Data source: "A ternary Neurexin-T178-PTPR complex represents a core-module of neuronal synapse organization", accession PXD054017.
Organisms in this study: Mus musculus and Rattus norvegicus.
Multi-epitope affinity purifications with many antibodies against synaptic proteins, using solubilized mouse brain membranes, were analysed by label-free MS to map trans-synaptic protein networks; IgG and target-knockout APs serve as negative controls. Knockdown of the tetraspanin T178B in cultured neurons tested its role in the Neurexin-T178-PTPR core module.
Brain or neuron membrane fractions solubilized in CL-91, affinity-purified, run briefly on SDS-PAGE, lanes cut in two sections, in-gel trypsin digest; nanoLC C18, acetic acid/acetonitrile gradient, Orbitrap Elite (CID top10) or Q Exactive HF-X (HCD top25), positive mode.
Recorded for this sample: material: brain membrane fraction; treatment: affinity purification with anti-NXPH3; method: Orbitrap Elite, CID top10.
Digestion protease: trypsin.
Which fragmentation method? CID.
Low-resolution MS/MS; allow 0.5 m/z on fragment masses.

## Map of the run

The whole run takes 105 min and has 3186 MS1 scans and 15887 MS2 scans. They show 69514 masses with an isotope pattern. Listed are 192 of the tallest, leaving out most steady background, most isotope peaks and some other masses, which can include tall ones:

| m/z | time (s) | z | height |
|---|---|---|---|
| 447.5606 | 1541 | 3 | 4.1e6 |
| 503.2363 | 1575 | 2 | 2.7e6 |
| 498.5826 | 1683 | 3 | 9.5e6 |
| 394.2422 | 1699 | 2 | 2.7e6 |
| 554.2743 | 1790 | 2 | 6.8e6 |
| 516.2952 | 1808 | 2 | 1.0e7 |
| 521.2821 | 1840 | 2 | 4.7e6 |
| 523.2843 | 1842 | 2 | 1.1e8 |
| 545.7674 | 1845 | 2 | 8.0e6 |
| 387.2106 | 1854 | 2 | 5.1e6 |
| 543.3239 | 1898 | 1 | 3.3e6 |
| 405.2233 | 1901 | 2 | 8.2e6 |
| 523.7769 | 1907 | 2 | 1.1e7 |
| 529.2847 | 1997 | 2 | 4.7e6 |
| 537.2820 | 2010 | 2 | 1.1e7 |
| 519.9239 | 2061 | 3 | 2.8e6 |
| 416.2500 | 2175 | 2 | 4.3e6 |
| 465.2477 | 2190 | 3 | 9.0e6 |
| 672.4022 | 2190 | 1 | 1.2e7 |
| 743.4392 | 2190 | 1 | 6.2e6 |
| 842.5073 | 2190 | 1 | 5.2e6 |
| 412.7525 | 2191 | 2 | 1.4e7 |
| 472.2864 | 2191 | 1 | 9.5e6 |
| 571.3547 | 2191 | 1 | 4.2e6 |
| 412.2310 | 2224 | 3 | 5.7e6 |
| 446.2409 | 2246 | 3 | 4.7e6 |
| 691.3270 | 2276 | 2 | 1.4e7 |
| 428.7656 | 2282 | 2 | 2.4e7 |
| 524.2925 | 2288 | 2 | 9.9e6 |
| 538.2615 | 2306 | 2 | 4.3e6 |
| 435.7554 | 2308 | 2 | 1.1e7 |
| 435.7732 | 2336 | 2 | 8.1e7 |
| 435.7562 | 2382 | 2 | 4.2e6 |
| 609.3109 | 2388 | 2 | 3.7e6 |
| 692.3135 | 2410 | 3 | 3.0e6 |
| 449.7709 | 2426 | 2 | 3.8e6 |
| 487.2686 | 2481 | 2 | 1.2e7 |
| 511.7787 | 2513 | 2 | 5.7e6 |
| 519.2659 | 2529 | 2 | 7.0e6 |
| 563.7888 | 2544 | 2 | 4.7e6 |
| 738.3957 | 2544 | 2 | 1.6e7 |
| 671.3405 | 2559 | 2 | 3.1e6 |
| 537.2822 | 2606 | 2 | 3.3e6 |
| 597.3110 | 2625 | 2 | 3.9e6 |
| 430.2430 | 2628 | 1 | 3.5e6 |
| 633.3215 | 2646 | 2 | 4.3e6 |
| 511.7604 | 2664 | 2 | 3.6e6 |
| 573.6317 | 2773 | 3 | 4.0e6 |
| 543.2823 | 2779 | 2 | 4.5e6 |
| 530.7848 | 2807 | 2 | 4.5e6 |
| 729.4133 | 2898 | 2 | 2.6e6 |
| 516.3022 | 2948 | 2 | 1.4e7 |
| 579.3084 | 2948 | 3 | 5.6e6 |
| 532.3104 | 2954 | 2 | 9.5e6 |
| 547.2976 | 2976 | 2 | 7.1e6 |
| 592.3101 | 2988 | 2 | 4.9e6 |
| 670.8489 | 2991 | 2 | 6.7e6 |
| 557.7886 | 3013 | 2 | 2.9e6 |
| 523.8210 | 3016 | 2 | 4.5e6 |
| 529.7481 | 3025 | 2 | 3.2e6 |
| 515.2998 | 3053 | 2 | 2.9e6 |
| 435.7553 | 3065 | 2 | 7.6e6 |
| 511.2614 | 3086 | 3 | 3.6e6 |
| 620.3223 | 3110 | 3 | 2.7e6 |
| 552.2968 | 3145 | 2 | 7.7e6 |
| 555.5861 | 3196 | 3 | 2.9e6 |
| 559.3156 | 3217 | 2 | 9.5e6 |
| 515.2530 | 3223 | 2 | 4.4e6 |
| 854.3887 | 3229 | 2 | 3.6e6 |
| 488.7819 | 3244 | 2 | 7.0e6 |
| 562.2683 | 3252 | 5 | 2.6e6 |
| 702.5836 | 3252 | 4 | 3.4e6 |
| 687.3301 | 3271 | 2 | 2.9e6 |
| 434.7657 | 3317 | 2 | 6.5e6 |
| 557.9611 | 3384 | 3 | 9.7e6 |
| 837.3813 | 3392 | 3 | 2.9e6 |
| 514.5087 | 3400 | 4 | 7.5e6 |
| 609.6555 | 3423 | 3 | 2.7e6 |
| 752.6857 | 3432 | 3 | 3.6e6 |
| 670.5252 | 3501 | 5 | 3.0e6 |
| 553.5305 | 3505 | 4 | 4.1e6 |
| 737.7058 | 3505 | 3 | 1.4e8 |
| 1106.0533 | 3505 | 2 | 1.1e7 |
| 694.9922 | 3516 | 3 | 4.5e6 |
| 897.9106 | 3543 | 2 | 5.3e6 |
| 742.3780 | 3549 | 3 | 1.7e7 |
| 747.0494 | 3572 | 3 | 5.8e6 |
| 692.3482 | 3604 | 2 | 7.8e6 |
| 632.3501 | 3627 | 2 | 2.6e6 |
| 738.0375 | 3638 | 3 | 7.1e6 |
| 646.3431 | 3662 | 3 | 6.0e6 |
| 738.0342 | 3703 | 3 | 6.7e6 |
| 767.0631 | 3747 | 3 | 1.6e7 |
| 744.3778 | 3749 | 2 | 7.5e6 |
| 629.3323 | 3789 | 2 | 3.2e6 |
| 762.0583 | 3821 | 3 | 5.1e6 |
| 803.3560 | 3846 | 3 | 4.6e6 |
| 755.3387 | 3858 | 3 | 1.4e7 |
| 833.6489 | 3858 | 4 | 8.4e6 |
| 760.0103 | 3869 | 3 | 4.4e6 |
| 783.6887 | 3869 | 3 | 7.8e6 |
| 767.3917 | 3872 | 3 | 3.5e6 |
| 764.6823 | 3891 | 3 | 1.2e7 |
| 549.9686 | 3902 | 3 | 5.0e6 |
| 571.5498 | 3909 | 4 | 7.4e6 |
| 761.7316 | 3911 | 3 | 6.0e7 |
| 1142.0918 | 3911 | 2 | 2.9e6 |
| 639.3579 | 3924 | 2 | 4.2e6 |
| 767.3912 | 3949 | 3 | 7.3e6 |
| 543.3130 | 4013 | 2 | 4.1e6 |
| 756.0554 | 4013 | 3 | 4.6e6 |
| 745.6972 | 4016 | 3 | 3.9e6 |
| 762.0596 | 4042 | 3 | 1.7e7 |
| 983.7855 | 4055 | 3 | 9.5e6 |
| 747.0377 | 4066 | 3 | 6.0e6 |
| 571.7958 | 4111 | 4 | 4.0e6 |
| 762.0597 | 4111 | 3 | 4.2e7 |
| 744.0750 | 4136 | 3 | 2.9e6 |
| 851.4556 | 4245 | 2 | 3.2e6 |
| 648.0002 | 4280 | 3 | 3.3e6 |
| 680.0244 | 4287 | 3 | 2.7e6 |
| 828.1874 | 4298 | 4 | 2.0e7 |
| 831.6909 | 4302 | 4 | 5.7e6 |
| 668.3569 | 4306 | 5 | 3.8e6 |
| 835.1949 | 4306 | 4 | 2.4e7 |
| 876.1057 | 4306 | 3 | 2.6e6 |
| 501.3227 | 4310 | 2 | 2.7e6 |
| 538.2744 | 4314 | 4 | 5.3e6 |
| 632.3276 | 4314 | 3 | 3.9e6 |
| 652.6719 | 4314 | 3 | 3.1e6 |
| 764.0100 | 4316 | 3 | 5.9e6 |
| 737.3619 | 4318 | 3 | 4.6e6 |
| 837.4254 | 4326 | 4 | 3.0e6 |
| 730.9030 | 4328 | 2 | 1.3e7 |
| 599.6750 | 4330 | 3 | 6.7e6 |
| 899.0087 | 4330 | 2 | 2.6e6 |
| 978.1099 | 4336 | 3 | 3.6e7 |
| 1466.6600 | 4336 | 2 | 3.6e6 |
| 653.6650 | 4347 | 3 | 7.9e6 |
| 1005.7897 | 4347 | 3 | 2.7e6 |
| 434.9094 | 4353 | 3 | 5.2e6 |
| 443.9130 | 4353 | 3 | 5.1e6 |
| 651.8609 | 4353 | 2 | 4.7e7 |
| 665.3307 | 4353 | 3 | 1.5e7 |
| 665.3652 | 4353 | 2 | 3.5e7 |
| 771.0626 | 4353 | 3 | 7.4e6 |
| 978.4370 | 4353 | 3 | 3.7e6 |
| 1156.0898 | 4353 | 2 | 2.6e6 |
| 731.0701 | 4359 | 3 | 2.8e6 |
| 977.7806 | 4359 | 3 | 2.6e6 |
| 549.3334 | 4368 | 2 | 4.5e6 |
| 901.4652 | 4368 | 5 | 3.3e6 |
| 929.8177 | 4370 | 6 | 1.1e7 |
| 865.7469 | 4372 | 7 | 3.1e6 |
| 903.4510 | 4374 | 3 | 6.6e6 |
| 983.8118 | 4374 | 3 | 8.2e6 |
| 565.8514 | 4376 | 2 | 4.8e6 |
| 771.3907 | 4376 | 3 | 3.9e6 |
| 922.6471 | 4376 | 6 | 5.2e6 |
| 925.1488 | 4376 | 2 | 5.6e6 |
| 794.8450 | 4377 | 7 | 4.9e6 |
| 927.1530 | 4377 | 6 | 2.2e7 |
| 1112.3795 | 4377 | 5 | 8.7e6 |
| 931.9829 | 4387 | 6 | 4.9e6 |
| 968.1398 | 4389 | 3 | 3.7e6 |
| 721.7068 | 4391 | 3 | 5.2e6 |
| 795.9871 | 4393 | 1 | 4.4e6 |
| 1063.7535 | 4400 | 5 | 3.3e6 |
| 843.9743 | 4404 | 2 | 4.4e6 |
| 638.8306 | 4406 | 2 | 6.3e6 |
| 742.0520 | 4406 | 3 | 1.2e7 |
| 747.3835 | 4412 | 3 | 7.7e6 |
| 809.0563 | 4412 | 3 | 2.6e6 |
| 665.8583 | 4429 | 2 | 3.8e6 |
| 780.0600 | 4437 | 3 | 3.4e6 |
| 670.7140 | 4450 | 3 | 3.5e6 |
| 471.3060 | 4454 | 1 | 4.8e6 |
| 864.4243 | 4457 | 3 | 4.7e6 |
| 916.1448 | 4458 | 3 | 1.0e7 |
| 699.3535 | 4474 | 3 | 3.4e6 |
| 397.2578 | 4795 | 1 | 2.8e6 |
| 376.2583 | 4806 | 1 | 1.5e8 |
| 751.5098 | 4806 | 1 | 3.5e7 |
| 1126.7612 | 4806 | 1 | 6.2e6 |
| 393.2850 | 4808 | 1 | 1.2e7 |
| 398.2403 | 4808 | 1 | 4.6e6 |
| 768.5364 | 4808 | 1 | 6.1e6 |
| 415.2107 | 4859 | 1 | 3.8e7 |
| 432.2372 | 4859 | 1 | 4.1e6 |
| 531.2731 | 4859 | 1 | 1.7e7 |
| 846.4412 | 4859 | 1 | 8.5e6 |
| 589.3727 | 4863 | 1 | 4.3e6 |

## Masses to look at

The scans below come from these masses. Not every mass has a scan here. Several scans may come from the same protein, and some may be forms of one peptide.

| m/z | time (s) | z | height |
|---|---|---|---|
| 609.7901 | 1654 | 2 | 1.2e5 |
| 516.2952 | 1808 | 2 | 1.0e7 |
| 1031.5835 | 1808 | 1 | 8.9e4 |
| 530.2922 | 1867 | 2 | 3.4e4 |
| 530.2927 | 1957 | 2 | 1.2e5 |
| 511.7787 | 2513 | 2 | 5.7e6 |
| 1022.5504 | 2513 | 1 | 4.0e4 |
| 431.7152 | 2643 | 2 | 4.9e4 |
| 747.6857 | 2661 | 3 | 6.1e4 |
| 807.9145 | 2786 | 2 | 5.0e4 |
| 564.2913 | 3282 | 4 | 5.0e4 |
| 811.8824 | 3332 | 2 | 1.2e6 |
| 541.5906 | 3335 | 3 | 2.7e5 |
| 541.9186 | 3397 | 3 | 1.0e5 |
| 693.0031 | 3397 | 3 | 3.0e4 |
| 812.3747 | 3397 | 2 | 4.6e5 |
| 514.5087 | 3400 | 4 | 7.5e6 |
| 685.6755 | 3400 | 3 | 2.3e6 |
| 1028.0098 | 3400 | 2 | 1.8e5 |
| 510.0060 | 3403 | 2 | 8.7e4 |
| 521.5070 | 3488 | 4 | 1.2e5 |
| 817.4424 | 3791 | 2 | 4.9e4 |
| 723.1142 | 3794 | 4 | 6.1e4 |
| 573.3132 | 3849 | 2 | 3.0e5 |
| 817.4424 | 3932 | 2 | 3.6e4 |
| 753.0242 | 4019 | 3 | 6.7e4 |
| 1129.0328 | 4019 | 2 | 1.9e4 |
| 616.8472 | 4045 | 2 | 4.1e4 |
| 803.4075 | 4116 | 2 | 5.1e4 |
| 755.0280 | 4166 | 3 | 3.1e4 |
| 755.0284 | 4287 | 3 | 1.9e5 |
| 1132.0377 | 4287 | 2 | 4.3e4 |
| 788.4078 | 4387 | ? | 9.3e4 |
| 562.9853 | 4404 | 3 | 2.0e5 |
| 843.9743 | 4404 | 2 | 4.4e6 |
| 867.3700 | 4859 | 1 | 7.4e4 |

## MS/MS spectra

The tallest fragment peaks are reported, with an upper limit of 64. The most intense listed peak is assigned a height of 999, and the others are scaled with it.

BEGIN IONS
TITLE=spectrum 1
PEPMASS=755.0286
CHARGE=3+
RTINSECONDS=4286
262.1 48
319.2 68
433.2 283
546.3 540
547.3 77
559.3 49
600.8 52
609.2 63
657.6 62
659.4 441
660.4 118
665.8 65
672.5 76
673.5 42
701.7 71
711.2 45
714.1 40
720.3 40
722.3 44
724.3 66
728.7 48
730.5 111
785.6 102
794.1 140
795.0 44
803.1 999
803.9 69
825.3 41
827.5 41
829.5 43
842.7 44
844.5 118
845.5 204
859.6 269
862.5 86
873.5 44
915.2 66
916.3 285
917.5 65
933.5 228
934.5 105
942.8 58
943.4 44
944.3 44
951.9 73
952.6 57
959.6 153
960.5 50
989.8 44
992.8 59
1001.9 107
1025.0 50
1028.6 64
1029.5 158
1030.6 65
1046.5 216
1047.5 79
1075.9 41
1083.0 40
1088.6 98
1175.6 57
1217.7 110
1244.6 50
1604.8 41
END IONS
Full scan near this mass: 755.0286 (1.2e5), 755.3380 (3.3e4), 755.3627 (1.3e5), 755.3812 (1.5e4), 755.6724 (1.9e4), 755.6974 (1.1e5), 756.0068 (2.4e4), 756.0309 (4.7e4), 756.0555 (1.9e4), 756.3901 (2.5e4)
Peptide candidates:
1. FNVGTDDIAIEES(+27.99)NAIINDGK (prob. 90%)
From: Neurexin-1 (Nrxn1, Q9CS84)
Labelled peaks:
- 319.2: y3
- 433.2: y4
- 546.3: y5
- 659.4: y6
- 730.5: y7
- 844.5: y8
- 959.6: y9
- 1088.6: y10
- 1217.7: y11
- 665.8: y12(2+)
- 951.9: y18(2+)
- 1001.9: y19(2+)
- 262.1: b2
- 862.5: b8
- 933.5: b9
- 1046.5: b10
- 1175.6: b11
- 1604.8: b15
- 803.1: b15(2+)
- 859.6: b16(2+)
- 827.5: y8-NH3
- 845.5: b8-NH3
- 1028.6: b10-H2O
- 1029.5: b10-NH3
- 794.1: b15-H2O(2+)
- 916.3: b17(2+) or b9-NH3
- 547.3: y5+i
- 660.4: y6+i
- 934.5: b9+i
- 960.5: y9+i
- 1047.5: b10+i

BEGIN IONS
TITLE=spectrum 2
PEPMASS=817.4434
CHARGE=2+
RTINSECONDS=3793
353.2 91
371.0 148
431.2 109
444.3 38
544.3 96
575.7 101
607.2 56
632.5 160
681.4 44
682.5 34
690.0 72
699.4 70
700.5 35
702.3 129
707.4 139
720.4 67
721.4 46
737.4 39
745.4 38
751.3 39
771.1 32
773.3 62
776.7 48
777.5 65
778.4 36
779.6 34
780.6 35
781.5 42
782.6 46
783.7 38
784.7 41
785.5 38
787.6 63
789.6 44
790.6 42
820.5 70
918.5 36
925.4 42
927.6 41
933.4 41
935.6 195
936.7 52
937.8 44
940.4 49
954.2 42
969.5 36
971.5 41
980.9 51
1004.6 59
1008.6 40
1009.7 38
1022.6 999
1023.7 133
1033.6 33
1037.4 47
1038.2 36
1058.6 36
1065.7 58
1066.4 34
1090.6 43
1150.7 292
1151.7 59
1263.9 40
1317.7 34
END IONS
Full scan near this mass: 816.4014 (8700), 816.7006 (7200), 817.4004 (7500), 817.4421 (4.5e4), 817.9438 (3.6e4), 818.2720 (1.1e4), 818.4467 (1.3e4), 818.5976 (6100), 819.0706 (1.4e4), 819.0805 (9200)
Peptide candidates:
1. (+27.99)-NLDLKSDLYIGGVAK (prob. 90%)
From: Neurexin-1 (Nrxn1, Q9CS84)
Labelled peaks:
- 431.2: y5
- 544.3: y6
- 707.4: y7
- 820.5: y8
- 935.6: y9
- 1022.6: y10
- 1150.7: y11
- 575.7: y11(2+)
- 1263.9: y12
- 632.5: y12(2+)
- 690.0: y13(2+)
- 371.0: b3
- 699.4: b6
- 927.6: b8
- 1090.6: b9
- 1317.7: b12
- 918.5: y9-NH3
- 1004.6: y10-H2O
- 353.2: b3-H2O
- 681.4: b6-H2O
- 700.5: b6+i
- 936.7: y9+i
- 1023.7: y10+i
- 1151.7: y11+i

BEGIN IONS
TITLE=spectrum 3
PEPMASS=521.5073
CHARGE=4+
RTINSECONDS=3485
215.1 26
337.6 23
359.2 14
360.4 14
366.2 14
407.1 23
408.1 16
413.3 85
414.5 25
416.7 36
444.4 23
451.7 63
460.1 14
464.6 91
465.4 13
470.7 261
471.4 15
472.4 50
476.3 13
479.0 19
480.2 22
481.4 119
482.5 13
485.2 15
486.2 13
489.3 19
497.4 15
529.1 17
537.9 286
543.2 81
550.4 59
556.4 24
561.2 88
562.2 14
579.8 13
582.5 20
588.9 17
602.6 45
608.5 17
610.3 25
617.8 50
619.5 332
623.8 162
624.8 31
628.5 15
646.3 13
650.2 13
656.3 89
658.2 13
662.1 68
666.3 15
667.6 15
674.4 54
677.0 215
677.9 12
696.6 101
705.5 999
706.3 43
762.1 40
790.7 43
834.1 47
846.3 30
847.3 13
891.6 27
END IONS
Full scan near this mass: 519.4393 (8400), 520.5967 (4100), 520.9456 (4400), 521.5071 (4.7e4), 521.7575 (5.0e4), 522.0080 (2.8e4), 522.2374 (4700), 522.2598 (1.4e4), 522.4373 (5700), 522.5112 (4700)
Peptide candidates:
1. VDSS(+27.99)SGLGDYLELHIHQGK (prob. 35%)
2. VDSSS(+27.99)GLGDYLELHIHQGK (prob. 25%)
3. (+27.99)-VDSSSGLGDYLELHIHQGK (prob. 15%)
4. VDS(+27.99)SSGLGDYLELHIHQGK (prob. 15%)
The doubt is over which residue is modified.
From: Neurexin-1 (Nrxn1, Q9CS84)
Labelled peaks, taking the likeliest candidate:
- 481.4: y8(2+)
- 537.9: y9(2+)
- 619.5: y10(2+)
- 413.3: y10(3+)
- 677.0: y11(2+)
- 705.5: y12(2+)
- 470.7: y12(3+)
- 762.1: y13(2+)
- 790.7: y14(2+)
- 834.1: y15(2+)
- 891.6: y16(2+)
- 623.8: y17(3+)
- 215.1: b2
- 561.2: b6
- 674.4: b7
- 846.3: b9
- 696.6: y12-H2O(2+)
- 543.2: b6-H2O
- 656.3: b7-H2O or y18-H2O(3+)
- 562.2: b6+i
- 847.3: b9+i

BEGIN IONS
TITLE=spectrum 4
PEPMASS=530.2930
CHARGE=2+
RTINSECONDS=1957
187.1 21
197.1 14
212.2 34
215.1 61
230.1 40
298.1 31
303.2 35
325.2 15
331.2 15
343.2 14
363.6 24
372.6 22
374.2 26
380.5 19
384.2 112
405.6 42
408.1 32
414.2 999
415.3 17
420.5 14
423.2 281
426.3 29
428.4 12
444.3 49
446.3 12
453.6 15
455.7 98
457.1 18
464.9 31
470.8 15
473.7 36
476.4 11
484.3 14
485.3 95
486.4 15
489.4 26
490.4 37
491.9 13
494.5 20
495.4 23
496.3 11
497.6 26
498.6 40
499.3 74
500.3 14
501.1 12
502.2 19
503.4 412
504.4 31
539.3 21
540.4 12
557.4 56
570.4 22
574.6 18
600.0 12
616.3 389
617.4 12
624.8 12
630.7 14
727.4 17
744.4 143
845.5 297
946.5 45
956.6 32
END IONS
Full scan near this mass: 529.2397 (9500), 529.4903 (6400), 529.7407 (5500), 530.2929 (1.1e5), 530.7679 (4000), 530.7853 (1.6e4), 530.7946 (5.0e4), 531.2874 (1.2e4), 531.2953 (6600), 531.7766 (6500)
Peptide candidates:
1. ITTQIT(+27.99)AGAR (prob. 90%)
From: Neurexin-1 (Nrxn1, Q9CS84)
Labelled peaks:
- 303.2: y3
- 374.2: y4
- 503.4: y5
- 616.3: y6
- 744.4: y7
- 845.5: y8
- 423.2: y8(2+)
- 946.5: y9
- 473.7: y9(2+)
- 215.1: b2
- 444.3: b4
- 557.4: b5
- 485.3: y5-H2O
- 414.2: y8-H2O(2+)
- 298.1: b3-H2O
- 426.3: b4-H2O
- 539.3: b5-H2O
- 187.1: a2
- 486.4: y5-H2O+i
- 504.4: y5+i
- 617.4: y6+i

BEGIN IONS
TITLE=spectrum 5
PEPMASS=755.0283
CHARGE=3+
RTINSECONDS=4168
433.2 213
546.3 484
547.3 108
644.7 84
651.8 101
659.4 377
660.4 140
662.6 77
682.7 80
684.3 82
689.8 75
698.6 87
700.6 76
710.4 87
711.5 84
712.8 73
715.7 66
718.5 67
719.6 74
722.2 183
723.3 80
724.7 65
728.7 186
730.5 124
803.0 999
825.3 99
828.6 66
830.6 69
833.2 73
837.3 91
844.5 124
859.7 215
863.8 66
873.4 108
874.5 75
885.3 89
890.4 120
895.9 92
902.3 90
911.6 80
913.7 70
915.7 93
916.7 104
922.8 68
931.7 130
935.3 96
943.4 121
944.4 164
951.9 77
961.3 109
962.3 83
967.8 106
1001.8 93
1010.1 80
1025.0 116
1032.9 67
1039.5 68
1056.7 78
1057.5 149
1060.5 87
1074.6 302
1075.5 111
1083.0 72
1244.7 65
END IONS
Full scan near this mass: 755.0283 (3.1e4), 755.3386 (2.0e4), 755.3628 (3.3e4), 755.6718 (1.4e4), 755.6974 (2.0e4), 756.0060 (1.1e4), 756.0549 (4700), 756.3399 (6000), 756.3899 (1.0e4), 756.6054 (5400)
Peptide candidates:
1. FNVGT(+27.99)DDIAIEESNAIINDGK (prob. 45%)
2. (+27.99)-FNVGTDDIAIEESNAIINDGK (prob. 40%)
The doubt is over which residue is modified.
From: Neurexin-1 (Nrxn1, Q9CS84)
Labelled peaks, taking the likeliest candidate:
- 433.2: y4
- 546.3: y5
- 659.4: y6
- 730.5: y7
- 844.5: y8
- 931.7: y9
- 1060.5: y10
- 651.8: y12(2+)
- 951.9: y18(2+)
- 1001.8: y19(2+)
- 890.4: b8
- 961.3: b9
- 1074.6: b10
- 710.4: b13(2+)
- 803.0: b15(2+)
- 859.7: b16(2+)
- 873.4: b8-NH3
- 944.4: b9-NH3
- 660.4: y6+i
- 874.5: b8-NH3+i
- 962.3: b9+i
- 1075.5: b10+i

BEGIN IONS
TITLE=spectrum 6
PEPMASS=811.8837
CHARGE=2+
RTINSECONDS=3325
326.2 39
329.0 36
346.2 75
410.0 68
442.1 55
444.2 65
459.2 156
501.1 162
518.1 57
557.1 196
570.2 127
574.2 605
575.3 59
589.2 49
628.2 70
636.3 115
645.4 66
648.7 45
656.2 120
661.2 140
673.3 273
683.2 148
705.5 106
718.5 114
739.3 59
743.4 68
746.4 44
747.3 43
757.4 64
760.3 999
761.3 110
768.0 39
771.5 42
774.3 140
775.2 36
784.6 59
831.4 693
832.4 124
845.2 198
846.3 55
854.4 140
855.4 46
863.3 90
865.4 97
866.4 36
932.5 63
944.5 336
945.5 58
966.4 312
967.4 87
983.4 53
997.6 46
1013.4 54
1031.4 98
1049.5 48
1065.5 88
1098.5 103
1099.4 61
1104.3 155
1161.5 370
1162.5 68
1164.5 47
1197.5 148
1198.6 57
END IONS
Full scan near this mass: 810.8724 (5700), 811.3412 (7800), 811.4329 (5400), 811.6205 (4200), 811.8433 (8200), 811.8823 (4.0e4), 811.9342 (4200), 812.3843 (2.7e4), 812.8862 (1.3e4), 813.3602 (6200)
Peptide candidates:
1. EGFQGC(+57.02)LASVDLNGR (prob. 99%)
From: Neurexin-1 (Nrxn1, Q9CS84)
Labelled peaks:
- 346.2: y3
- 459.2: y4
- 574.2: y5
- 673.3: y6
- 760.3: y7
- 831.4: y8
- 944.5: y9
- 1161.5: y11
- 645.4: y12(2+)
- 863.3: b8
- 1049.5: b10
- 1164.5: b11
- 329.0: y3-NH3
- 557.1: y5-NH3
- 656.2: y6-NH3
- 743.4: y7-NH3
- 636.3: y12-H2O(2+)
- 444.2: b4-H2O
- 501.1: b5-H2O
- 661.2: b6-H2O
- 774.3: b7-H2O
- 845.2: b8-H2O
- 932.5: b9-H2O
- 1031.4: b10-H2O
- 575.3: y5+i
- 761.3: y7+i
- 832.4: y8+i
- 945.5: y9+i
- 1162.5: y11+i

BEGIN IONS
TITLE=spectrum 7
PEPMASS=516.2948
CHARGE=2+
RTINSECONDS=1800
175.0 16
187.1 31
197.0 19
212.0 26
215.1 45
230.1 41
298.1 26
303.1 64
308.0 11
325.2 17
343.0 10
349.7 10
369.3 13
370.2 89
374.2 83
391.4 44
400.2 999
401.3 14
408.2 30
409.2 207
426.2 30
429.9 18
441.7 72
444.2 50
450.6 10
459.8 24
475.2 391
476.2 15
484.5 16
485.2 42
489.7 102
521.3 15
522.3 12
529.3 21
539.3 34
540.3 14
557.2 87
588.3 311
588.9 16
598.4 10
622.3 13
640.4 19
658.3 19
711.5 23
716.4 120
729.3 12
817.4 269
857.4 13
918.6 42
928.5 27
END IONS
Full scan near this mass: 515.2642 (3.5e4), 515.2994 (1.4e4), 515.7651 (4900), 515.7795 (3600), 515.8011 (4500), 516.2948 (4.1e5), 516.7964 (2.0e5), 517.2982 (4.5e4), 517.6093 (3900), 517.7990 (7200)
Against scan 4, the neutral mass is about 28.00 Da lighter. The peaks in common include scan 4's b2, b4, b5, y3 and y4. Moved by the same mass, divided by the ion's charge: scan 4's y5 to 475.2, y6 to 588.3, y7 to 716.4, y8 to 817.4, y8(2+) to 409.2.
Peptide candidates:
1. ITTQITAGAR (prob. 99%)
From: Neurexin-1 (Nrxn1, Q9CS84)
Labelled peaks:
- 303.1: y3
- 374.2: y4
- 475.2: y5
- 588.3: y6
- 716.4: y7
- 817.4: y8
- 409.2: y8(2+)
- 918.6: y9
- 459.8: y9(2+)
- 215.1: b2
- 444.2: b4
- 557.2: b5
- 658.3: b6
- 857.4: b9
- 400.2: y8-H2O(2+)
- 298.1: b3-H2O
- 426.2: b4-H2O
- 539.3: b5-H2O
- 711.5: b7-H2O
- 187.1: a2
- 529.3: a5
- 476.2: y5+i

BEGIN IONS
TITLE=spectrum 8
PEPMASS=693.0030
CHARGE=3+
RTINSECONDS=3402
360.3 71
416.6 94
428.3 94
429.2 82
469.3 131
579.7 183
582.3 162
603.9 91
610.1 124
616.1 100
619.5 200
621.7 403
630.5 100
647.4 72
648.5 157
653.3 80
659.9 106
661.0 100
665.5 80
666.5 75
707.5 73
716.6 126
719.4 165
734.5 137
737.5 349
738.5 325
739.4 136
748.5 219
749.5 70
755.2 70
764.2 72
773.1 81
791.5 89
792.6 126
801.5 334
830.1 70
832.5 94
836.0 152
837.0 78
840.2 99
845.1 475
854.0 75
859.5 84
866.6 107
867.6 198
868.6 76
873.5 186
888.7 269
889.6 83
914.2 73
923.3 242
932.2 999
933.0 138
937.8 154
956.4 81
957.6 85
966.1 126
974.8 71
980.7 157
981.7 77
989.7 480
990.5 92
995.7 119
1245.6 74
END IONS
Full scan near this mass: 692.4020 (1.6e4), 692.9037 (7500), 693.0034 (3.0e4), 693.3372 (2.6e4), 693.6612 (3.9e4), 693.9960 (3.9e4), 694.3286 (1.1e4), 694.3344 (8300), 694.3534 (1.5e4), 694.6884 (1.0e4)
Peptide candidates:
1. VDSSSGLGDYLELHIHQGK, carrying a sodium ion in place of a proton (+21.982 Da) at an undetermined site (prob. 90%)
From: Neurexin-1 (Nrxn1, Q9CS84)
Labelled peaks:
- 469.3: y4
- 582.3: y5
- 719.4: y6
- 360.3: y6(2+)
- 832.5: y7
- 619.5: y10(2+)
- 716.6: y12(2+)
- 773.1: y13(2+)
- 801.5: y14(2+)
- 845.1: y15(2+)
- 888.7: y16(2+)
- 932.2: y17(2+)
- 621.7: y17(3+)
- 989.7: y18(2+)
- 840.2: b9
- 1245.6: b12
- 748.5: b14(2+)
- 873.5: b16(2+)
- 937.8: b17(2+)
- 966.1: b18(2+)
- 707.5: y12-H2O(2+)

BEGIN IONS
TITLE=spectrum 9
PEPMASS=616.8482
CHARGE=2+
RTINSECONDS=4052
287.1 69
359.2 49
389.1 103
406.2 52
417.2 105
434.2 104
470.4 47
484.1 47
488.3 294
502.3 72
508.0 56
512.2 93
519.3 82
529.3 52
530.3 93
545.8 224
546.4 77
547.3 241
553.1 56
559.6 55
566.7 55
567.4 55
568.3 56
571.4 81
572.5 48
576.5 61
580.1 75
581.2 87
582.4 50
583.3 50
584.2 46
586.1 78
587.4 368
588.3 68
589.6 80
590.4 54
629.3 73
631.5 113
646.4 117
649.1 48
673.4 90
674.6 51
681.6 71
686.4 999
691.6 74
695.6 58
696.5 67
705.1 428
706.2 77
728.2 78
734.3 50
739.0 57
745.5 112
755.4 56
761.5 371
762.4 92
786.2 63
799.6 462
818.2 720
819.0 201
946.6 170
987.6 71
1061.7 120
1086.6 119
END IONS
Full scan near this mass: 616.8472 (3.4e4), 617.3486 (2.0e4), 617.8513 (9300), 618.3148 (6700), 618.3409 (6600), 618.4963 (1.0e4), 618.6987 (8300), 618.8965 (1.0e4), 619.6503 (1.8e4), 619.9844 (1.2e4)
Peptide candidates:
1. GNDFIVVELVK (prob. 99%)
From: Neurexin-1 (Nrxn1, Q9CS84)
Labelled peaks:
- 359.2: y3
- 488.3: y4
- 587.4: y5
- 686.4: y6
- 799.6: y7
- 946.6: y8
- 1061.7: y9
- 287.1: b3
- 434.2: b4
- 547.3: b5
- 646.4: b6
- 745.5: b7
- 987.6: b9
- 1086.6: b10
- 417.2: b4-NH3
- 529.3: b5-H2O
- 530.3: b5-NH3
- 629.3: b6-NH3
- 406.2: a4

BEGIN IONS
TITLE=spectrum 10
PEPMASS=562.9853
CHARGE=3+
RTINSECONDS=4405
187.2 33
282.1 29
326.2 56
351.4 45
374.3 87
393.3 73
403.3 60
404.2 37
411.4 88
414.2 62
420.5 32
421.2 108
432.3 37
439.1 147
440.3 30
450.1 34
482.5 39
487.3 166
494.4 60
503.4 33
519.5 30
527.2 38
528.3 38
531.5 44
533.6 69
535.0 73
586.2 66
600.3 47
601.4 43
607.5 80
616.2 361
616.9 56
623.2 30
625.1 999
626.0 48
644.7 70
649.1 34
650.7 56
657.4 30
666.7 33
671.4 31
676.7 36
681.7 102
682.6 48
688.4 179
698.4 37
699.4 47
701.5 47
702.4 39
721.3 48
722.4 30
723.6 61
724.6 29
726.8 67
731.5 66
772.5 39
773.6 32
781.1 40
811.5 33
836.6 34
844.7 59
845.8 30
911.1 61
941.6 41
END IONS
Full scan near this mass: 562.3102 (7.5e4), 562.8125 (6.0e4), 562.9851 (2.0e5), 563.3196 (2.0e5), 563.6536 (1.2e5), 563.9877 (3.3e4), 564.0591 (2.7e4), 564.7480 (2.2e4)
Peptide candidates:
1. (-17.03)-QLTIFNSQATIIIGGK (prob. 99%)
From: Neurexin-1 (Nrxn1, Q9CS84)
Labelled peaks:
- 374.3: y4
- 487.3: y5
- 600.3: y6
- 701.5: y7
- 772.5: y8
- 625.1: y12(2+)
- 681.7: y13(2+)
- 326.2: b3
- 439.1: b4
- 586.2: b5
- 421.2: b4-H2O
- 616.2: y12-H2O(2+) or y12-NH3(2+)
- 440.3: b4+i

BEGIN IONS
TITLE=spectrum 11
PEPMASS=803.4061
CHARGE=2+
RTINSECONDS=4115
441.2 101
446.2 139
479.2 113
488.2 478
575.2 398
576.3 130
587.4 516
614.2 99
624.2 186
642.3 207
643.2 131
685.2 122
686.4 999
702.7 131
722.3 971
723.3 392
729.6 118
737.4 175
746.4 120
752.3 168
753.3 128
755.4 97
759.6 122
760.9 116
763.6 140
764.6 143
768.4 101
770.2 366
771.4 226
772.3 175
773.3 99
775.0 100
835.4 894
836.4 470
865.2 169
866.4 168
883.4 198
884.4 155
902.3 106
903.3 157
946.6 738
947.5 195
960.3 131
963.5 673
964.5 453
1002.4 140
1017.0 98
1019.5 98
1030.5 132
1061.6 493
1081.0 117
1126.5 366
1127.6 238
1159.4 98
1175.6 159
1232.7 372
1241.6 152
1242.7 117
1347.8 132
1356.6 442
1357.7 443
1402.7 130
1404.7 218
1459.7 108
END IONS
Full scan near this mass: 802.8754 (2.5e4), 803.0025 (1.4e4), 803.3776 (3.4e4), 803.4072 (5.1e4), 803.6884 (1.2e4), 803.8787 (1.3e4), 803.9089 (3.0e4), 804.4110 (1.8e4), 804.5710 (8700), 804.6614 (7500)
Relative to scan 9, this peptide measures about 373.12 Da heavier. The peaks in common include scan 9's y4, y5, y6, y8 and y9. Shifted by that mass: that scan's b6 to 1019.5 (b10 here), b10 to 1459.7 (b14 here).
Peptide candidates:
1. NSGDGNDFIVVELVK (prob. 99%)
From: Neurexin-1 (Nrxn1, Q9CS84)
Labelled peaks:
- 488.2: y4
- 587.4: y5
- 686.4: y6
- 946.6: y8
- 1061.6: y9
- 1175.6: y10
- 1232.7: y11
- 1347.8: y12
- 1404.7: y13
- 746.4: y14(2+)
- 1019.5: b10
- 1459.7: b14
- 902.3: b9-H2O
- 903.3: b9-NH3
- 1002.4: b10-NH3
- 947.5: y8+i

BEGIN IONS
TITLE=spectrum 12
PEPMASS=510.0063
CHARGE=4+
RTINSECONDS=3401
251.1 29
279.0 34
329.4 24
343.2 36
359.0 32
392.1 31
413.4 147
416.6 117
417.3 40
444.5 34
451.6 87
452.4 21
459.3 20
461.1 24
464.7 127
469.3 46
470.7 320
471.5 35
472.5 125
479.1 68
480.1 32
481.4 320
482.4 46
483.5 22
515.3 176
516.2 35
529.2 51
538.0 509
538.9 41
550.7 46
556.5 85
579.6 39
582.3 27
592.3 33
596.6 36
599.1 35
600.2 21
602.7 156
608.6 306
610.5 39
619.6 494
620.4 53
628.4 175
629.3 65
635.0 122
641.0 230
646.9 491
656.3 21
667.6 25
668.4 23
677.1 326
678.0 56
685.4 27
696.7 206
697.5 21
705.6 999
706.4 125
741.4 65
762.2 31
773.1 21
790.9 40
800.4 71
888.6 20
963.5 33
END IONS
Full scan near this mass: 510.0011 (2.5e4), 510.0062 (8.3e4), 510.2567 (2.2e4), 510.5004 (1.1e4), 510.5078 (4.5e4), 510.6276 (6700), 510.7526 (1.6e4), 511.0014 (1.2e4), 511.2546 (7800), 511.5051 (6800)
Peptide candidates: unassigned

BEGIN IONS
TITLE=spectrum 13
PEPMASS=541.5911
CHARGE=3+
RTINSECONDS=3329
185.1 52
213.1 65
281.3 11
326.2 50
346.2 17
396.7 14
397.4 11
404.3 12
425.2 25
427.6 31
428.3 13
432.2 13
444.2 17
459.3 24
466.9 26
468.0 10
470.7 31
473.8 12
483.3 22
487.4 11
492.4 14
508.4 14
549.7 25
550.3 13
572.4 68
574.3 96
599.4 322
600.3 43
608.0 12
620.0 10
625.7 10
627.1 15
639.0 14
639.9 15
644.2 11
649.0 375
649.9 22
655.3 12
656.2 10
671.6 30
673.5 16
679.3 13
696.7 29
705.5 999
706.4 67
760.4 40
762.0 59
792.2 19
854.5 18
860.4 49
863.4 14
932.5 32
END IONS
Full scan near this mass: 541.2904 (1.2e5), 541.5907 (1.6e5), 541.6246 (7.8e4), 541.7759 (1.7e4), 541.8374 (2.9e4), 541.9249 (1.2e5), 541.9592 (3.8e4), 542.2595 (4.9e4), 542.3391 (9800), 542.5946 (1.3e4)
The same neutral mass as scan 6, in a different charge state and at about the same time. Recurring here: that scan's y4, y5 and y7.
Peptide candidates:
1. EGFQGC(+57.02)LASVDLNGR (prob. 90%)
From: Neurexin-1 (Nrxn1, Q9CS84)
Labelled peaks:
- 459.3: y4
- 574.3: y5
- 760.4: y7
- 696.7: b13(2+)
- 572.4: y11-H2O(2+)
- 932.5: b9-H2O
- 466.9: b9-H2O(2+)

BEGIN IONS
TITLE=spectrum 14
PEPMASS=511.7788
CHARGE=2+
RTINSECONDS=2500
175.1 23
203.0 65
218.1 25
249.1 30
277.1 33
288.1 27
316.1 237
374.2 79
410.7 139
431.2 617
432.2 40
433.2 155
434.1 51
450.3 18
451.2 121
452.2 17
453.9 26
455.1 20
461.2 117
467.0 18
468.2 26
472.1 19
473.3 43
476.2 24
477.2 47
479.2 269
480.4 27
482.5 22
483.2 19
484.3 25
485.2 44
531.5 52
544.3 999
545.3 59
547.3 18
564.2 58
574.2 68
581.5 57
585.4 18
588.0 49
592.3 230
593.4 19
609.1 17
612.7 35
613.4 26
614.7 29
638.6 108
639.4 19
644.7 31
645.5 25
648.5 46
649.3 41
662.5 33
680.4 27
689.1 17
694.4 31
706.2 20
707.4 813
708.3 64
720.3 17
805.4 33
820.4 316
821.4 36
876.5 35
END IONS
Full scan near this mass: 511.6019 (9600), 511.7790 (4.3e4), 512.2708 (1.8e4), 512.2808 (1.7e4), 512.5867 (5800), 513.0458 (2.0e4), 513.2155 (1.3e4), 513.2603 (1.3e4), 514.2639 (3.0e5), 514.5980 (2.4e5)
Compared with scan 2, this peptide measures about 611.33 Da lighter. The peaks in common include that scan's y5, y6, y7 and y8. Moved by the same mass: that scan's b8 to 316.1 (b3 here), b9 to 479.2 (b4 here).
Peptide candidates:
1. SDLYIGGVAK (prob. 99%)
From: Neurexin-1 (Nrxn1, Q9CS84)
Labelled peaks:
- 218.1: y2
- 374.2: y4
- 431.2: y5
- 544.3: y6
- 707.4: y7
- 820.4: y8
- 410.7: y8(2+)
- 468.2: y9(2+)
- 203.0: b2
- 316.1: b3
- 479.2: b4
- 592.3: b5
- 649.3: b6
- 805.4: b8
- 876.5: b9
- 461.2: b4-H2O
- 574.2: b5-H2O
- 175.1: a2
- 288.1: a3
- 451.2: a4
- 432.2: y5+i
- 480.4: b4+i
- 545.3: y6+i
- 593.4: b5+i
- 708.3: y7+i
- 821.4: y8+i

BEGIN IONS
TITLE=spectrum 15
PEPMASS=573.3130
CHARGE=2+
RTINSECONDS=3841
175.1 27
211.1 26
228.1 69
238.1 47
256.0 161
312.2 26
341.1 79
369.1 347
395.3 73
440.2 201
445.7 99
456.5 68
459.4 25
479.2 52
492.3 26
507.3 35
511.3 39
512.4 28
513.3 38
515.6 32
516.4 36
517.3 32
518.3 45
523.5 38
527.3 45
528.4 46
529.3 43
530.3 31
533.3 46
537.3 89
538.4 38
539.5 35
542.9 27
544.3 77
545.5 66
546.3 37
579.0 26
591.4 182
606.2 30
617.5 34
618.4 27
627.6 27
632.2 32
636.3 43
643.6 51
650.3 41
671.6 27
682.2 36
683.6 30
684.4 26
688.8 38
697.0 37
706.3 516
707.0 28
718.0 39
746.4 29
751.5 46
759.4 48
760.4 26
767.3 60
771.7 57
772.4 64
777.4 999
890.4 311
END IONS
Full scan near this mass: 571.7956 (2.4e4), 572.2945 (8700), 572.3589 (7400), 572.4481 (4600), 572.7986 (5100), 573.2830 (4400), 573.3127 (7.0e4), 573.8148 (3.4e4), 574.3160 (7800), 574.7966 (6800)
Peptide candidates:
1. (+27.99)-NIIADPVTFK (prob. 85%)
From: Neurexin-1 (Nrxn1, Q9CS84) (or a close relative)
Labelled peaks:
- 395.3: y3
- 591.4: y5
- 706.3: y6
- 777.4: y7
- 890.4: y8
- 445.7: y8(2+)
- 256.0: b2
- 369.1: b3
- 440.2: b4
- 751.5: b7
- 759.4: y7-H2O
- 238.1: b2-H2O
- 537.3: b5-H2O
- 228.1: a2
- 341.1: a3
- 538.4: b5-H2O+i

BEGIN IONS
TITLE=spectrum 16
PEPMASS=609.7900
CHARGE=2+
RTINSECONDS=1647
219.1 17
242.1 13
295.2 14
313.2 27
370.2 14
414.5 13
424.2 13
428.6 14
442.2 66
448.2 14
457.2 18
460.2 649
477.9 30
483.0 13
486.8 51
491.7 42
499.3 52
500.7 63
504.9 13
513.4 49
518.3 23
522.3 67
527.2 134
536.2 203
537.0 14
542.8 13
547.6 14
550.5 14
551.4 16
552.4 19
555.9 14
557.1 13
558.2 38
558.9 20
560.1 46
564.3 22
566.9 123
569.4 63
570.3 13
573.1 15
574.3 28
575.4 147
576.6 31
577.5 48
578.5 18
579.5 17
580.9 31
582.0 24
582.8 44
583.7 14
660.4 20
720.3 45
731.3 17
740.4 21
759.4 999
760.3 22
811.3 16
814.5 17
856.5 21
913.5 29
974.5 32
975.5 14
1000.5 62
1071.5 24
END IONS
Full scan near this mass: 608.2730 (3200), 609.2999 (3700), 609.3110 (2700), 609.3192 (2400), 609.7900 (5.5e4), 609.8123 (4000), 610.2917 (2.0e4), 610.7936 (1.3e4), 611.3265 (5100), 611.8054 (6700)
Peptide candidates:
1. VGGREPYPGSAE (prob. 99%)
From: Neurexin-1 (Nrxn1, Q9CS84)
Labelled peaks:
- 460.2: y5
- 720.3: y7
- 499.3: b5
- 759.4: b7
- 856.5: b8
- 913.5: b9
- 1000.5: b10
- 1071.5: b11
- 536.2: b11(2+)
- 442.2: y5-H2O
- 527.2: b11-H2O(2+)
- 760.3: b7+i

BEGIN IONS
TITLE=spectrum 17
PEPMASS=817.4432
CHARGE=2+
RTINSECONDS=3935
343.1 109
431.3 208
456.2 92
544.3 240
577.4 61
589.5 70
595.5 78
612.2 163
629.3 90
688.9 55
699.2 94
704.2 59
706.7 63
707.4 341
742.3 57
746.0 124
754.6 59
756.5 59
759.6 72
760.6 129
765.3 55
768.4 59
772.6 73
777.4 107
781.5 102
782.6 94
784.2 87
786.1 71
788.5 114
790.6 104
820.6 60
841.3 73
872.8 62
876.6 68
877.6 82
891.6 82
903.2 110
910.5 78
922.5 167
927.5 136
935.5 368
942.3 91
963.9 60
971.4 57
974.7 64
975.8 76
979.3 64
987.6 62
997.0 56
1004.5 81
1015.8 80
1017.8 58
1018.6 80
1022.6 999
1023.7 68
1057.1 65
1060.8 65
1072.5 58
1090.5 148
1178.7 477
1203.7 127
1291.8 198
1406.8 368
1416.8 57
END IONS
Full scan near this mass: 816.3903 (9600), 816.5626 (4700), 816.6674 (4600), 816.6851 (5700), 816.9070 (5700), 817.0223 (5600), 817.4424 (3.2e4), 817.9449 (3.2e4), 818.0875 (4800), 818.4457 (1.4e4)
Same precursor as scan 2, but 2 min later. A modification may sit on another residue here, which would move the fragments between the two sites. The peaks in common include scan 2's b8, b9, y5, y6, y7, y8, y9 and y10.
Peptide candidates:
1. NLDLK(+27.99)SDLYIGGVAK (prob. 90%)
From: Neurexin-1 (Nrxn1, Q9CS84)
Labelled peaks:
- 431.3: y5
- 544.3: y6
- 707.4: y7
- 820.6: y8
- 935.5: y9
- 1022.6: y10
- 1178.7: y11
- 1291.8: y12
- 1406.8: y13
- 760.6: y14(2+)
- 343.1: b3
- 456.2: b4
- 612.2: b5
- 927.5: b8
- 1090.5: b9
- 1203.7: b10
- 1416.8: b13
- 1004.5: y10-H2O
- 595.5: b5-NH3
- 910.5: b8-NH3
- 1072.5: b9-H2O
- 1023.7: y10+i

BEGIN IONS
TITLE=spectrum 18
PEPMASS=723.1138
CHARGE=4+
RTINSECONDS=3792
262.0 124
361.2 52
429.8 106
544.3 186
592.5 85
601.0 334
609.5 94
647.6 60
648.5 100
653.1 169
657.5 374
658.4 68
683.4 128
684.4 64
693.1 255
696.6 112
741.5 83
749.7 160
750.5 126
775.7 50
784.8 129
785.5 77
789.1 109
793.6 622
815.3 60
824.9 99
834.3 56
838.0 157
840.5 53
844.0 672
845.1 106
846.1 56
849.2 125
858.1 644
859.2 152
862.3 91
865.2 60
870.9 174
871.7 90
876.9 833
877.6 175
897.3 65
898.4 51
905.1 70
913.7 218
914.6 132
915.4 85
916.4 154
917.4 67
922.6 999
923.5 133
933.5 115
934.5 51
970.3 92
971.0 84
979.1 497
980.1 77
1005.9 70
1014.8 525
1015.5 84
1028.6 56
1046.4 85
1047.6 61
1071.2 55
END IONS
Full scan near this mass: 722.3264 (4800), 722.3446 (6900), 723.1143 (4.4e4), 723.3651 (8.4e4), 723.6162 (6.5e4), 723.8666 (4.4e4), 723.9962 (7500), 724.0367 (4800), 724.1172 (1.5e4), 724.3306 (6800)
Compared with scan 1, the neutral mass is about 626.36 Da heavier. Recurring here: scan 1's b2, b8, b9 and b10. Moved by the same mass, divided by the ion's charge: that scan's y12(2+) to 979.1 (y17(2+) here).
Peptide candidates:
1. FNVGTDDIAIEESNAIINDGKYHVVR (prob. 99%)
From: Neurexin-1 (Nrxn1, Q9CS84)
Labelled peaks:
- 429.8: y7(2+)
- 544.3: y9(2+)
- 601.0: y10(2+)
- 657.5: y11(2+)
- 693.1: y12(2+)
- 793.6: y14(2+)
- 858.1: y15(2+)
- 922.6: y16(2+)
- 979.1: y17(2+)
- 1014.8: y18(2+)
- 1071.2: y19(2+)
- 824.9: y22(3+)
- 844.0: y23(3+)
- 876.9: y24(3+)
- 262.0: b2
- 361.2: b3
- 862.3: b8
- 933.5: b9
- 1046.4: b10
- 696.6: b13(2+)
- 789.1: b15(2+)
- 840.5: y7-H2O
- 916.4: b9-NH3
- 1028.6: b10-H2O
- 653.1: y17(3+) or b12(2+)
- 917.4: b9-NH3+i
- 934.5: b9+i

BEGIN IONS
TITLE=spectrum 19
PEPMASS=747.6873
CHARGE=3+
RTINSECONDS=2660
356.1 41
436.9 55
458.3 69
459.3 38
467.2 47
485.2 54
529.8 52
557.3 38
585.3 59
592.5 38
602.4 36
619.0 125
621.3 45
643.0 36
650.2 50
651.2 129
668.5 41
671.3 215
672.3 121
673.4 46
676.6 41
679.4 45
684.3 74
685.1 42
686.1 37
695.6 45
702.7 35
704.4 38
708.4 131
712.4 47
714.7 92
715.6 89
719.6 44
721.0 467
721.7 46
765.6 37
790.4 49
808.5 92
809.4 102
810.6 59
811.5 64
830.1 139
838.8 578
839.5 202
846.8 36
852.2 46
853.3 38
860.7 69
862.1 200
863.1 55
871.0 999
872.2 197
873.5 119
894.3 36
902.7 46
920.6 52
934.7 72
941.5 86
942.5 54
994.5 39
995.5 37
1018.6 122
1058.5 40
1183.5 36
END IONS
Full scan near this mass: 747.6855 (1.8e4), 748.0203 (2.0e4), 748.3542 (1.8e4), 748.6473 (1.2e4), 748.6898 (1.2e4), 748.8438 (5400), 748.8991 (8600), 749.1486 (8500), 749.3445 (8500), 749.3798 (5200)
Peptide candidates:
1. (+27.99)-GSSNKPLNDNQWHNVM(+15.99)ISR (prob. 25%)
2. GS(+27.99)SNKPLNDNQWHNVM(+15.99)ISR (prob. 5%)
3. GSS(+27.99)NKPLNDNQWHNVM(+15.99)ISR (prob. 5%)
The doubt is over which residue is modified.
From: Neurexin-1 (Nrxn1, Q9CS84), if the peptide is right
Labelled peaks, taking the likeliest candidate:
- 621.3: y5
- 1058.5: y8
- 651.2: y10(2+)
- 708.4: y11(2+)
- 765.6: y12(2+)
- 712.4: b7
- 941.5: b9
- 1183.5: b11
- 592.5: b11(2+)
- 356.1: b4-H2O
- 485.2: b5-NH3
- 808.5: b8-H2O
- 809.4: b8-NH3
- 942.5: b9+i

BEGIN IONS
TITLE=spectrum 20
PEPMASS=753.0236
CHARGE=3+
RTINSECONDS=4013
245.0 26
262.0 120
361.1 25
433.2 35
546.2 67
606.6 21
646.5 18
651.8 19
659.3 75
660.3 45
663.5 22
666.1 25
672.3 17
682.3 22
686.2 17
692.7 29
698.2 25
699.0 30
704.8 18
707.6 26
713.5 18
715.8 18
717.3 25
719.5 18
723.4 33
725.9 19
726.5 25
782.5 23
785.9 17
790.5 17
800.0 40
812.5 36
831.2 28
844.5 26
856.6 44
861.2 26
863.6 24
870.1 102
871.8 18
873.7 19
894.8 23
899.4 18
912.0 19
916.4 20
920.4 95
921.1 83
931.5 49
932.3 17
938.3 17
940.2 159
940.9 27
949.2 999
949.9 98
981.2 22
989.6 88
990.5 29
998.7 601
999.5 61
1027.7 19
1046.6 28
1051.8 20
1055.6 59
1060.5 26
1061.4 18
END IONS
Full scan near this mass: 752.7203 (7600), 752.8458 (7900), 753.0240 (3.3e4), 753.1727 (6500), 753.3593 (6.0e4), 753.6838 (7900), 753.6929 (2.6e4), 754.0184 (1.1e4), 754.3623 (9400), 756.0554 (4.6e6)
Compared with scan 1, this peptide measures about 6.01 Da lighter. Recurring here: that scan's b2, y4, y5, y6 and y8. Moved by the same mass, divided by the ion's charge: scan 1's b15(2+) to 800.0, y18(2+) to 949.2, y19(2+) to 998.7.
Peptide candidates:
1. FNVGTDDIAIEESNAIINDGK plus a sodium ion in place of a proton (+21.982 Da), site not determined (prob. 90%)
From: Neurexin-1 (Nrxn1, Q9CS84)
Labelled peaks:
- 433.2: y4
- 546.2: y5
- 659.3: y6
- 844.5: y8
- 931.5: y9
- 1060.5: y10
- 812.5: y15(2+)
- 870.1: y16(2+)
- 920.4: y17(2+)
- 949.2: y18(2+)
- 998.7: y19(2+)
- 1055.6: y20(2+)
- 262.0: b2
- 361.1: b3
- 800.0: b15(2+)
- 940.2: y18-H2O(2+)
- 989.6: y19-H2O(2+)
- 245.0: b2-NH3
- 698.2: b13-H2O(2+)
- 932.3: y9+i
- 1061.4: y10+i

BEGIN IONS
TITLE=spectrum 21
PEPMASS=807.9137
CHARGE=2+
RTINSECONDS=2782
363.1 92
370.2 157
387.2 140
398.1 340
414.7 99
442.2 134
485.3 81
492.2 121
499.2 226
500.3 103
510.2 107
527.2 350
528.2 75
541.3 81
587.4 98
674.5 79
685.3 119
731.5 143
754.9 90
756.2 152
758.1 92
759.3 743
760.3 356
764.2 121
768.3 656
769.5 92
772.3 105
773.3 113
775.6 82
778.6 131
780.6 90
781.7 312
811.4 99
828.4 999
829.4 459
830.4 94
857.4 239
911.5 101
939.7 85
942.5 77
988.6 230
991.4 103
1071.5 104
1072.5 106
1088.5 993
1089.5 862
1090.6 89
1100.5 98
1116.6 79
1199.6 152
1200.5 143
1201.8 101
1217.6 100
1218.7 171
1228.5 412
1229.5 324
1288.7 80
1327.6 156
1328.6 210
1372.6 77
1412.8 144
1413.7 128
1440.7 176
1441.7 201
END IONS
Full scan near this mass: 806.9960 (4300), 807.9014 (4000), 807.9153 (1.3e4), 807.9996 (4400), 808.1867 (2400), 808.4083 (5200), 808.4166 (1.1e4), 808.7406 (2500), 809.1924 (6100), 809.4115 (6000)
Peptide candidates:
1. (+27.99)-VGGREPYPGSAEVIR (prob. 80%)
From: Neurexin-1 (Nrxn1, Q9CS84), if the peptide is right
Labelled peaks:
- 387.2: y3
- 587.4: y5
- 674.5: y6
- 731.5: y7
- 828.4: y8
- 414.7: y8(2+)
- 991.4: y9
- 1088.5: y10
- 1217.6: y11
- 398.1: b4
- 527.2: b5
- 1228.5: b12
- 1327.6: b13
- 1440.7: b14
- 811.4: y8-NH3
- 510.2: b5-NH3
- 499.2: a5
- 370.2: a4 or y3-NH3
- 1071.5: y10-NH3 or a11
- 528.2: b5+i
- 829.4: y8+i
- 1089.5: y10+i
- 1229.5: b12+i

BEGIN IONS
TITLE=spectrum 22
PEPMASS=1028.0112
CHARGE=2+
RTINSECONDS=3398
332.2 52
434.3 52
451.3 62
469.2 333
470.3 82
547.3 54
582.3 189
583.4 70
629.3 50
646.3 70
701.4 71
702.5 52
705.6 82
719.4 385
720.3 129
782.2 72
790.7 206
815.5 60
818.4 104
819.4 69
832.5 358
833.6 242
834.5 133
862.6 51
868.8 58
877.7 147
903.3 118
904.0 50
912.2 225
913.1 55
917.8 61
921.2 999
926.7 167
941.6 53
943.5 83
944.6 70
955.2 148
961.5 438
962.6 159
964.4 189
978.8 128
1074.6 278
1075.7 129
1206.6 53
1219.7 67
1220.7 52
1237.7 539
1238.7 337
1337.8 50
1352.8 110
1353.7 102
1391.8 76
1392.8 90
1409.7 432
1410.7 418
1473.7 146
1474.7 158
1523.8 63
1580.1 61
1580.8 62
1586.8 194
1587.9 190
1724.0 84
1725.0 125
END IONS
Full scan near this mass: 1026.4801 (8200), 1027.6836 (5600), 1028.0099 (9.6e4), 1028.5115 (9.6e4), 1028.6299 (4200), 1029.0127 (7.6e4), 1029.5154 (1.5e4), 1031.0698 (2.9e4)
Compared with scan 8, the neutral mass is about 21.98 Da lighter. The peaks in common include scan 8's y4, y5, y6 and y7. Moved by the same mass, divided by the ion's charge: that scan's b9 to 818.4, b16(2+) to 862.6, b17(2+) to 926.7, b18(2+) to 955.2, y12(2+) to 705.6.
Peptide candidates:
1. VDSSSGLGDYLELHIHQGK (prob. 99%)
From: Neurexin-1 (Nrxn1, Q9CS84)
Labelled peaks:
- 332.2: y3
- 469.2: y4
- 582.3: y5
- 719.4: y6
- 832.5: y7
- 961.5: y8
- 1074.6: y9
- 1237.7: y10
- 1352.8: y11
- 1409.7: y12
- 705.6: y12(2+)
- 790.7: y14(2+)
- 877.7: y16(2+)
- 921.2: y17(2+)
- 978.8: y18(2+)
- 646.3: b7
- 818.4: b9
- 1473.7: b14
- 1586.8: b15
- 1724.0: b16
- 862.6: b16(2+)
- 926.7: b17(2+)
- 955.2: b18(2+)
- 451.3: y4-H2O
- 701.4: y6-H2O
- 815.5: y7-NH3
- 943.5: y8-H2O
- 1219.7: y10-H2O
- 1391.8: y12-H2O
- 912.2: y17-H2O(2+)
- 629.3: b7-NH3
- 1206.6: b12-NH3
- 470.3: y4+i
- 583.4: y5+i
- 720.3: y6+i
- 819.4: b9+i
- 833.6: y7+i
- 962.6: y8+i
- 1075.7: y9+i
- 1238.7: y10+i
- 1353.7: y11+i
- 1410.7: y12+i
- 1474.7: b14+i
- 1587.9: b15+i

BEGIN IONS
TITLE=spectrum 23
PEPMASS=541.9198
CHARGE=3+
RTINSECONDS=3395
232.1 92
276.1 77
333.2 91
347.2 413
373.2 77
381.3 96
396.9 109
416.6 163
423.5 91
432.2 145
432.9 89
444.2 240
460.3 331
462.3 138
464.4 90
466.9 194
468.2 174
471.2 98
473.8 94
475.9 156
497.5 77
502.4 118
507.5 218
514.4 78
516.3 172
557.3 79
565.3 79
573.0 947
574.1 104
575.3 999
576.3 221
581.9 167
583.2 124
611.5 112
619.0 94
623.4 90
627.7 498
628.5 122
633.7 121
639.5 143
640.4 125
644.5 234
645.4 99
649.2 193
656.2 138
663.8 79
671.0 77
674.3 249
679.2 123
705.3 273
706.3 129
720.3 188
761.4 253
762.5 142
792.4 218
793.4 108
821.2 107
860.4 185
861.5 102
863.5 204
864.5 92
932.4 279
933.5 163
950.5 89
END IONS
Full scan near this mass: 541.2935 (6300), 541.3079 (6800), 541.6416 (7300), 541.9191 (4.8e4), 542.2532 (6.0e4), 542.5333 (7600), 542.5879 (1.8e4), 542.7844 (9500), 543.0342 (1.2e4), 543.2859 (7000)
Peptide candidates:
1. EGFQGC(+57.02)LASVDLN(+0.98)GR (prob. 98%)
From: Neurexin-1 (Nrxn1, Q9CS84)
Labelled peaks:
- 232.1: y2
- 347.2: y3
- 460.3: y4
- 575.3: y5
- 674.3: y6
- 761.4: y7
- 381.3: y7(2+)
- 581.9: y11(2+)
- 679.2: b6
- 792.4: b7
- 396.9: b7(2+)
- 863.5: b8
- 432.2: b8(2+)
- 475.9: b9(2+)
- 639.5: b12(2+)
- 557.3: y5-H2O
- 573.0: y11-H2O(2+)
- 444.2: b4-H2O
- 932.4: b9-H2O
- 576.3: y5+i
- 762.5: y7+i
- 793.4: b7+i
- 864.5: b8+i
- 933.5: b9-H2O+i

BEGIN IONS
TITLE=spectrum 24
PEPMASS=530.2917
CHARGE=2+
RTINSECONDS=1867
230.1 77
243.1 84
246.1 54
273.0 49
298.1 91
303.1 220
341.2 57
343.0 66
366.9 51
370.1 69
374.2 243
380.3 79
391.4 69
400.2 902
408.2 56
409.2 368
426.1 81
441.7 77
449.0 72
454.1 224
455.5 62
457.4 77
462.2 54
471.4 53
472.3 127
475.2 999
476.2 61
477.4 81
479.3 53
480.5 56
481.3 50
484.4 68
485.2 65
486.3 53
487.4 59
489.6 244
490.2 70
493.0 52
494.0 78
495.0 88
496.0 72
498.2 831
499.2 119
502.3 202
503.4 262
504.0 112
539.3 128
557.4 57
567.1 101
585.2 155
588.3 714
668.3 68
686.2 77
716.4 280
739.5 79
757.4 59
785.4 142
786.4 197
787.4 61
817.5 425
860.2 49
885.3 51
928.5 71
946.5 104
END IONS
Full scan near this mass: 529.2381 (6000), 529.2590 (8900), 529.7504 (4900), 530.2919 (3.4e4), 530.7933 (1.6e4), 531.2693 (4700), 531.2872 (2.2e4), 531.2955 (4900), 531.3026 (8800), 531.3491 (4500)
The same precursor as scan 4. A modification may sit on another residue here, which would move the fragments between the two sites. Shared peaks include scan 4's y3, y4 and y9.
Peptide candidates:
1. IT(+27.99)TQITAGAR (prob. 55%)
2. (+27.99)-ITTQITAGAR (prob. 35%)
The doubt is over which residue is modified.
From: Neurexin-1 (Nrxn1, Q9CS84)
Labelled peaks, taking the likeliest candidate:
- 246.1: y2
- 303.1: y3
- 374.2: y4
- 475.2: y5
- 588.3: y6
- 716.4: y7
- 817.5: y8
- 409.2: y8(2+)
- 946.5: y9
- 243.1: b2
- 472.3: b4
- 585.2: b5
- 757.4: b7
- 400.2: y8-H2O(2+)
- 928.5: y9-H2O
- 454.1: b4-H2O
- 668.3: b6-H2O
- 739.5: b7-H2O
- 476.2: y5+i

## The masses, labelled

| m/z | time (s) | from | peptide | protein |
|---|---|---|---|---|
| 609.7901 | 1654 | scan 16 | VGGREPYPGSAE | Nrxn1 |
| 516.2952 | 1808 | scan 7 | ITTQITAGAR | Nrxn1 |
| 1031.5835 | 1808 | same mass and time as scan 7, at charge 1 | ITTQITAGAR | Nrxn1 |
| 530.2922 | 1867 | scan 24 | IT(+27.99)TQITAGAR (site uncertain) | Nrxn1 |
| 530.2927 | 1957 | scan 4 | ITTQIT(+27.99)AGAR | Nrxn1 |
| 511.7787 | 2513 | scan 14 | SDLYIGGVAK | Nrxn1 |
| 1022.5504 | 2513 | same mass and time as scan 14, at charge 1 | SDLYIGGVAK | Nrxn1 |
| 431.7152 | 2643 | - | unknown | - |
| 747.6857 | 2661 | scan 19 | (+27.99)-GSSNKPLNDNQWHNVM(+15.99)ISR (only a guess) | Nrxn1, if the peptide is right |
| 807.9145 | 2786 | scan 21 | (+27.99)-VGGREPYPGSAEVIR (uncertain) | Nrxn1, if the peptide is right |
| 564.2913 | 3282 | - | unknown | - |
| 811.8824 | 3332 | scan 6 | EGFQGC(+57.02)LASVDLNGR | Nrxn1 |
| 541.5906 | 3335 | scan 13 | EGFQGC(+57.02)LASVDLNGR | Nrxn1 |
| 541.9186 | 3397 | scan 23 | EGFQGC(+57.02)LASVDLN(+0.98)GR | Nrxn1 |
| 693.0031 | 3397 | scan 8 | VDSSSGLGDYLELHIHQGK with a sodium ion in place of a proton (+21.982 Da); the site is not settled | Nrxn1 |
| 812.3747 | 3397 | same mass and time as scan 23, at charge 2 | EGFQGC(+57.02)LASVDLN(+0.98)GR | Nrxn1 |
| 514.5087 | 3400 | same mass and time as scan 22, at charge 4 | VDSSSGLGDYLELHIHQGK | Nrxn1 |
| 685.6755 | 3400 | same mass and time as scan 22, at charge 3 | VDSSSGLGDYLELHIHQGK | Nrxn1 |
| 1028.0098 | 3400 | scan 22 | VDSSSGLGDYLELHIHQGK | Nrxn1 |
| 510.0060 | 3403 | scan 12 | unknown | - |
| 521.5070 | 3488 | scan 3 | VDSS(+27.99)SGLGDYLELHIHQGK (site uncertain) | Nrxn1 |
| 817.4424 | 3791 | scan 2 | (+27.99)-NLDLKSDLYIGGVAK | Nrxn1 |
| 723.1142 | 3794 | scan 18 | FNVGTDDIAIEESNAIINDGKYHVVR | Nrxn1 |
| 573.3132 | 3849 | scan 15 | (+27.99)-NIIADPVTFK | Nrxn1 (or a close relative) |
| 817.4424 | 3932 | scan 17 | NLDLK(+27.99)SDLYIGGVAK | Nrxn1 |
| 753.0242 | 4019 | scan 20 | FNVGTDDIAIEESNAIINDGK plus a sodium ion in place of a proton (+21.982 Da), site not determined | Nrxn1 |
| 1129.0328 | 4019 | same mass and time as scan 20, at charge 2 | FNVGTDDIAIEESNAIINDGK with a sodium ion in place of a proton (+21.982 Da); the site is not settled | Nrxn1 |
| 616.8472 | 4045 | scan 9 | GNDFIVVELVK | Nrxn1 |
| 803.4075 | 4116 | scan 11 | NSGDGNDFIVVELVK | Nrxn1 |
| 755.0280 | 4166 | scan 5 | FNVGT(+27.99)DDIAIEESNAIINDGK (site uncertain) | Nrxn1 |
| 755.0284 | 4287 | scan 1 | FNVGTDDIAIEES(+27.99)NAIINDGK | Nrxn1 |
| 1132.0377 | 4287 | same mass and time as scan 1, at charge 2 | FNVGTDDIAIEES(+27.99)NAIINDGK | Nrxn1 |
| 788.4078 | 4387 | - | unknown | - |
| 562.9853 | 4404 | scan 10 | (-17.03)-QLTIFNSQATIIIGGK | Nrxn1 |
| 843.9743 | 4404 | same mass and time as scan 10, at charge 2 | (-17.03)-QLTIFNSQATIIIGGK | Nrxn1 |
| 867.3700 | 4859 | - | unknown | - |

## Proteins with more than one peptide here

- Scans 1, 2, 3, 4, 5, 6, 7, 8, 9, 10, 11, 13, 14, 15, 16, 17, 18, 20, 22, 23 and 24: 12 peptides of Neurexin-1 (Nrxn1, Q9CS84). These scans cover residues 908-917, 952-966, 1016-1040, 1054-1068, 1175-1193, 1198-1223, 1279-1294 and 1418-1429 of its 1514 residues. 1 of the peptides could also come from a close relative. Scans 19 and 21 may belong here too.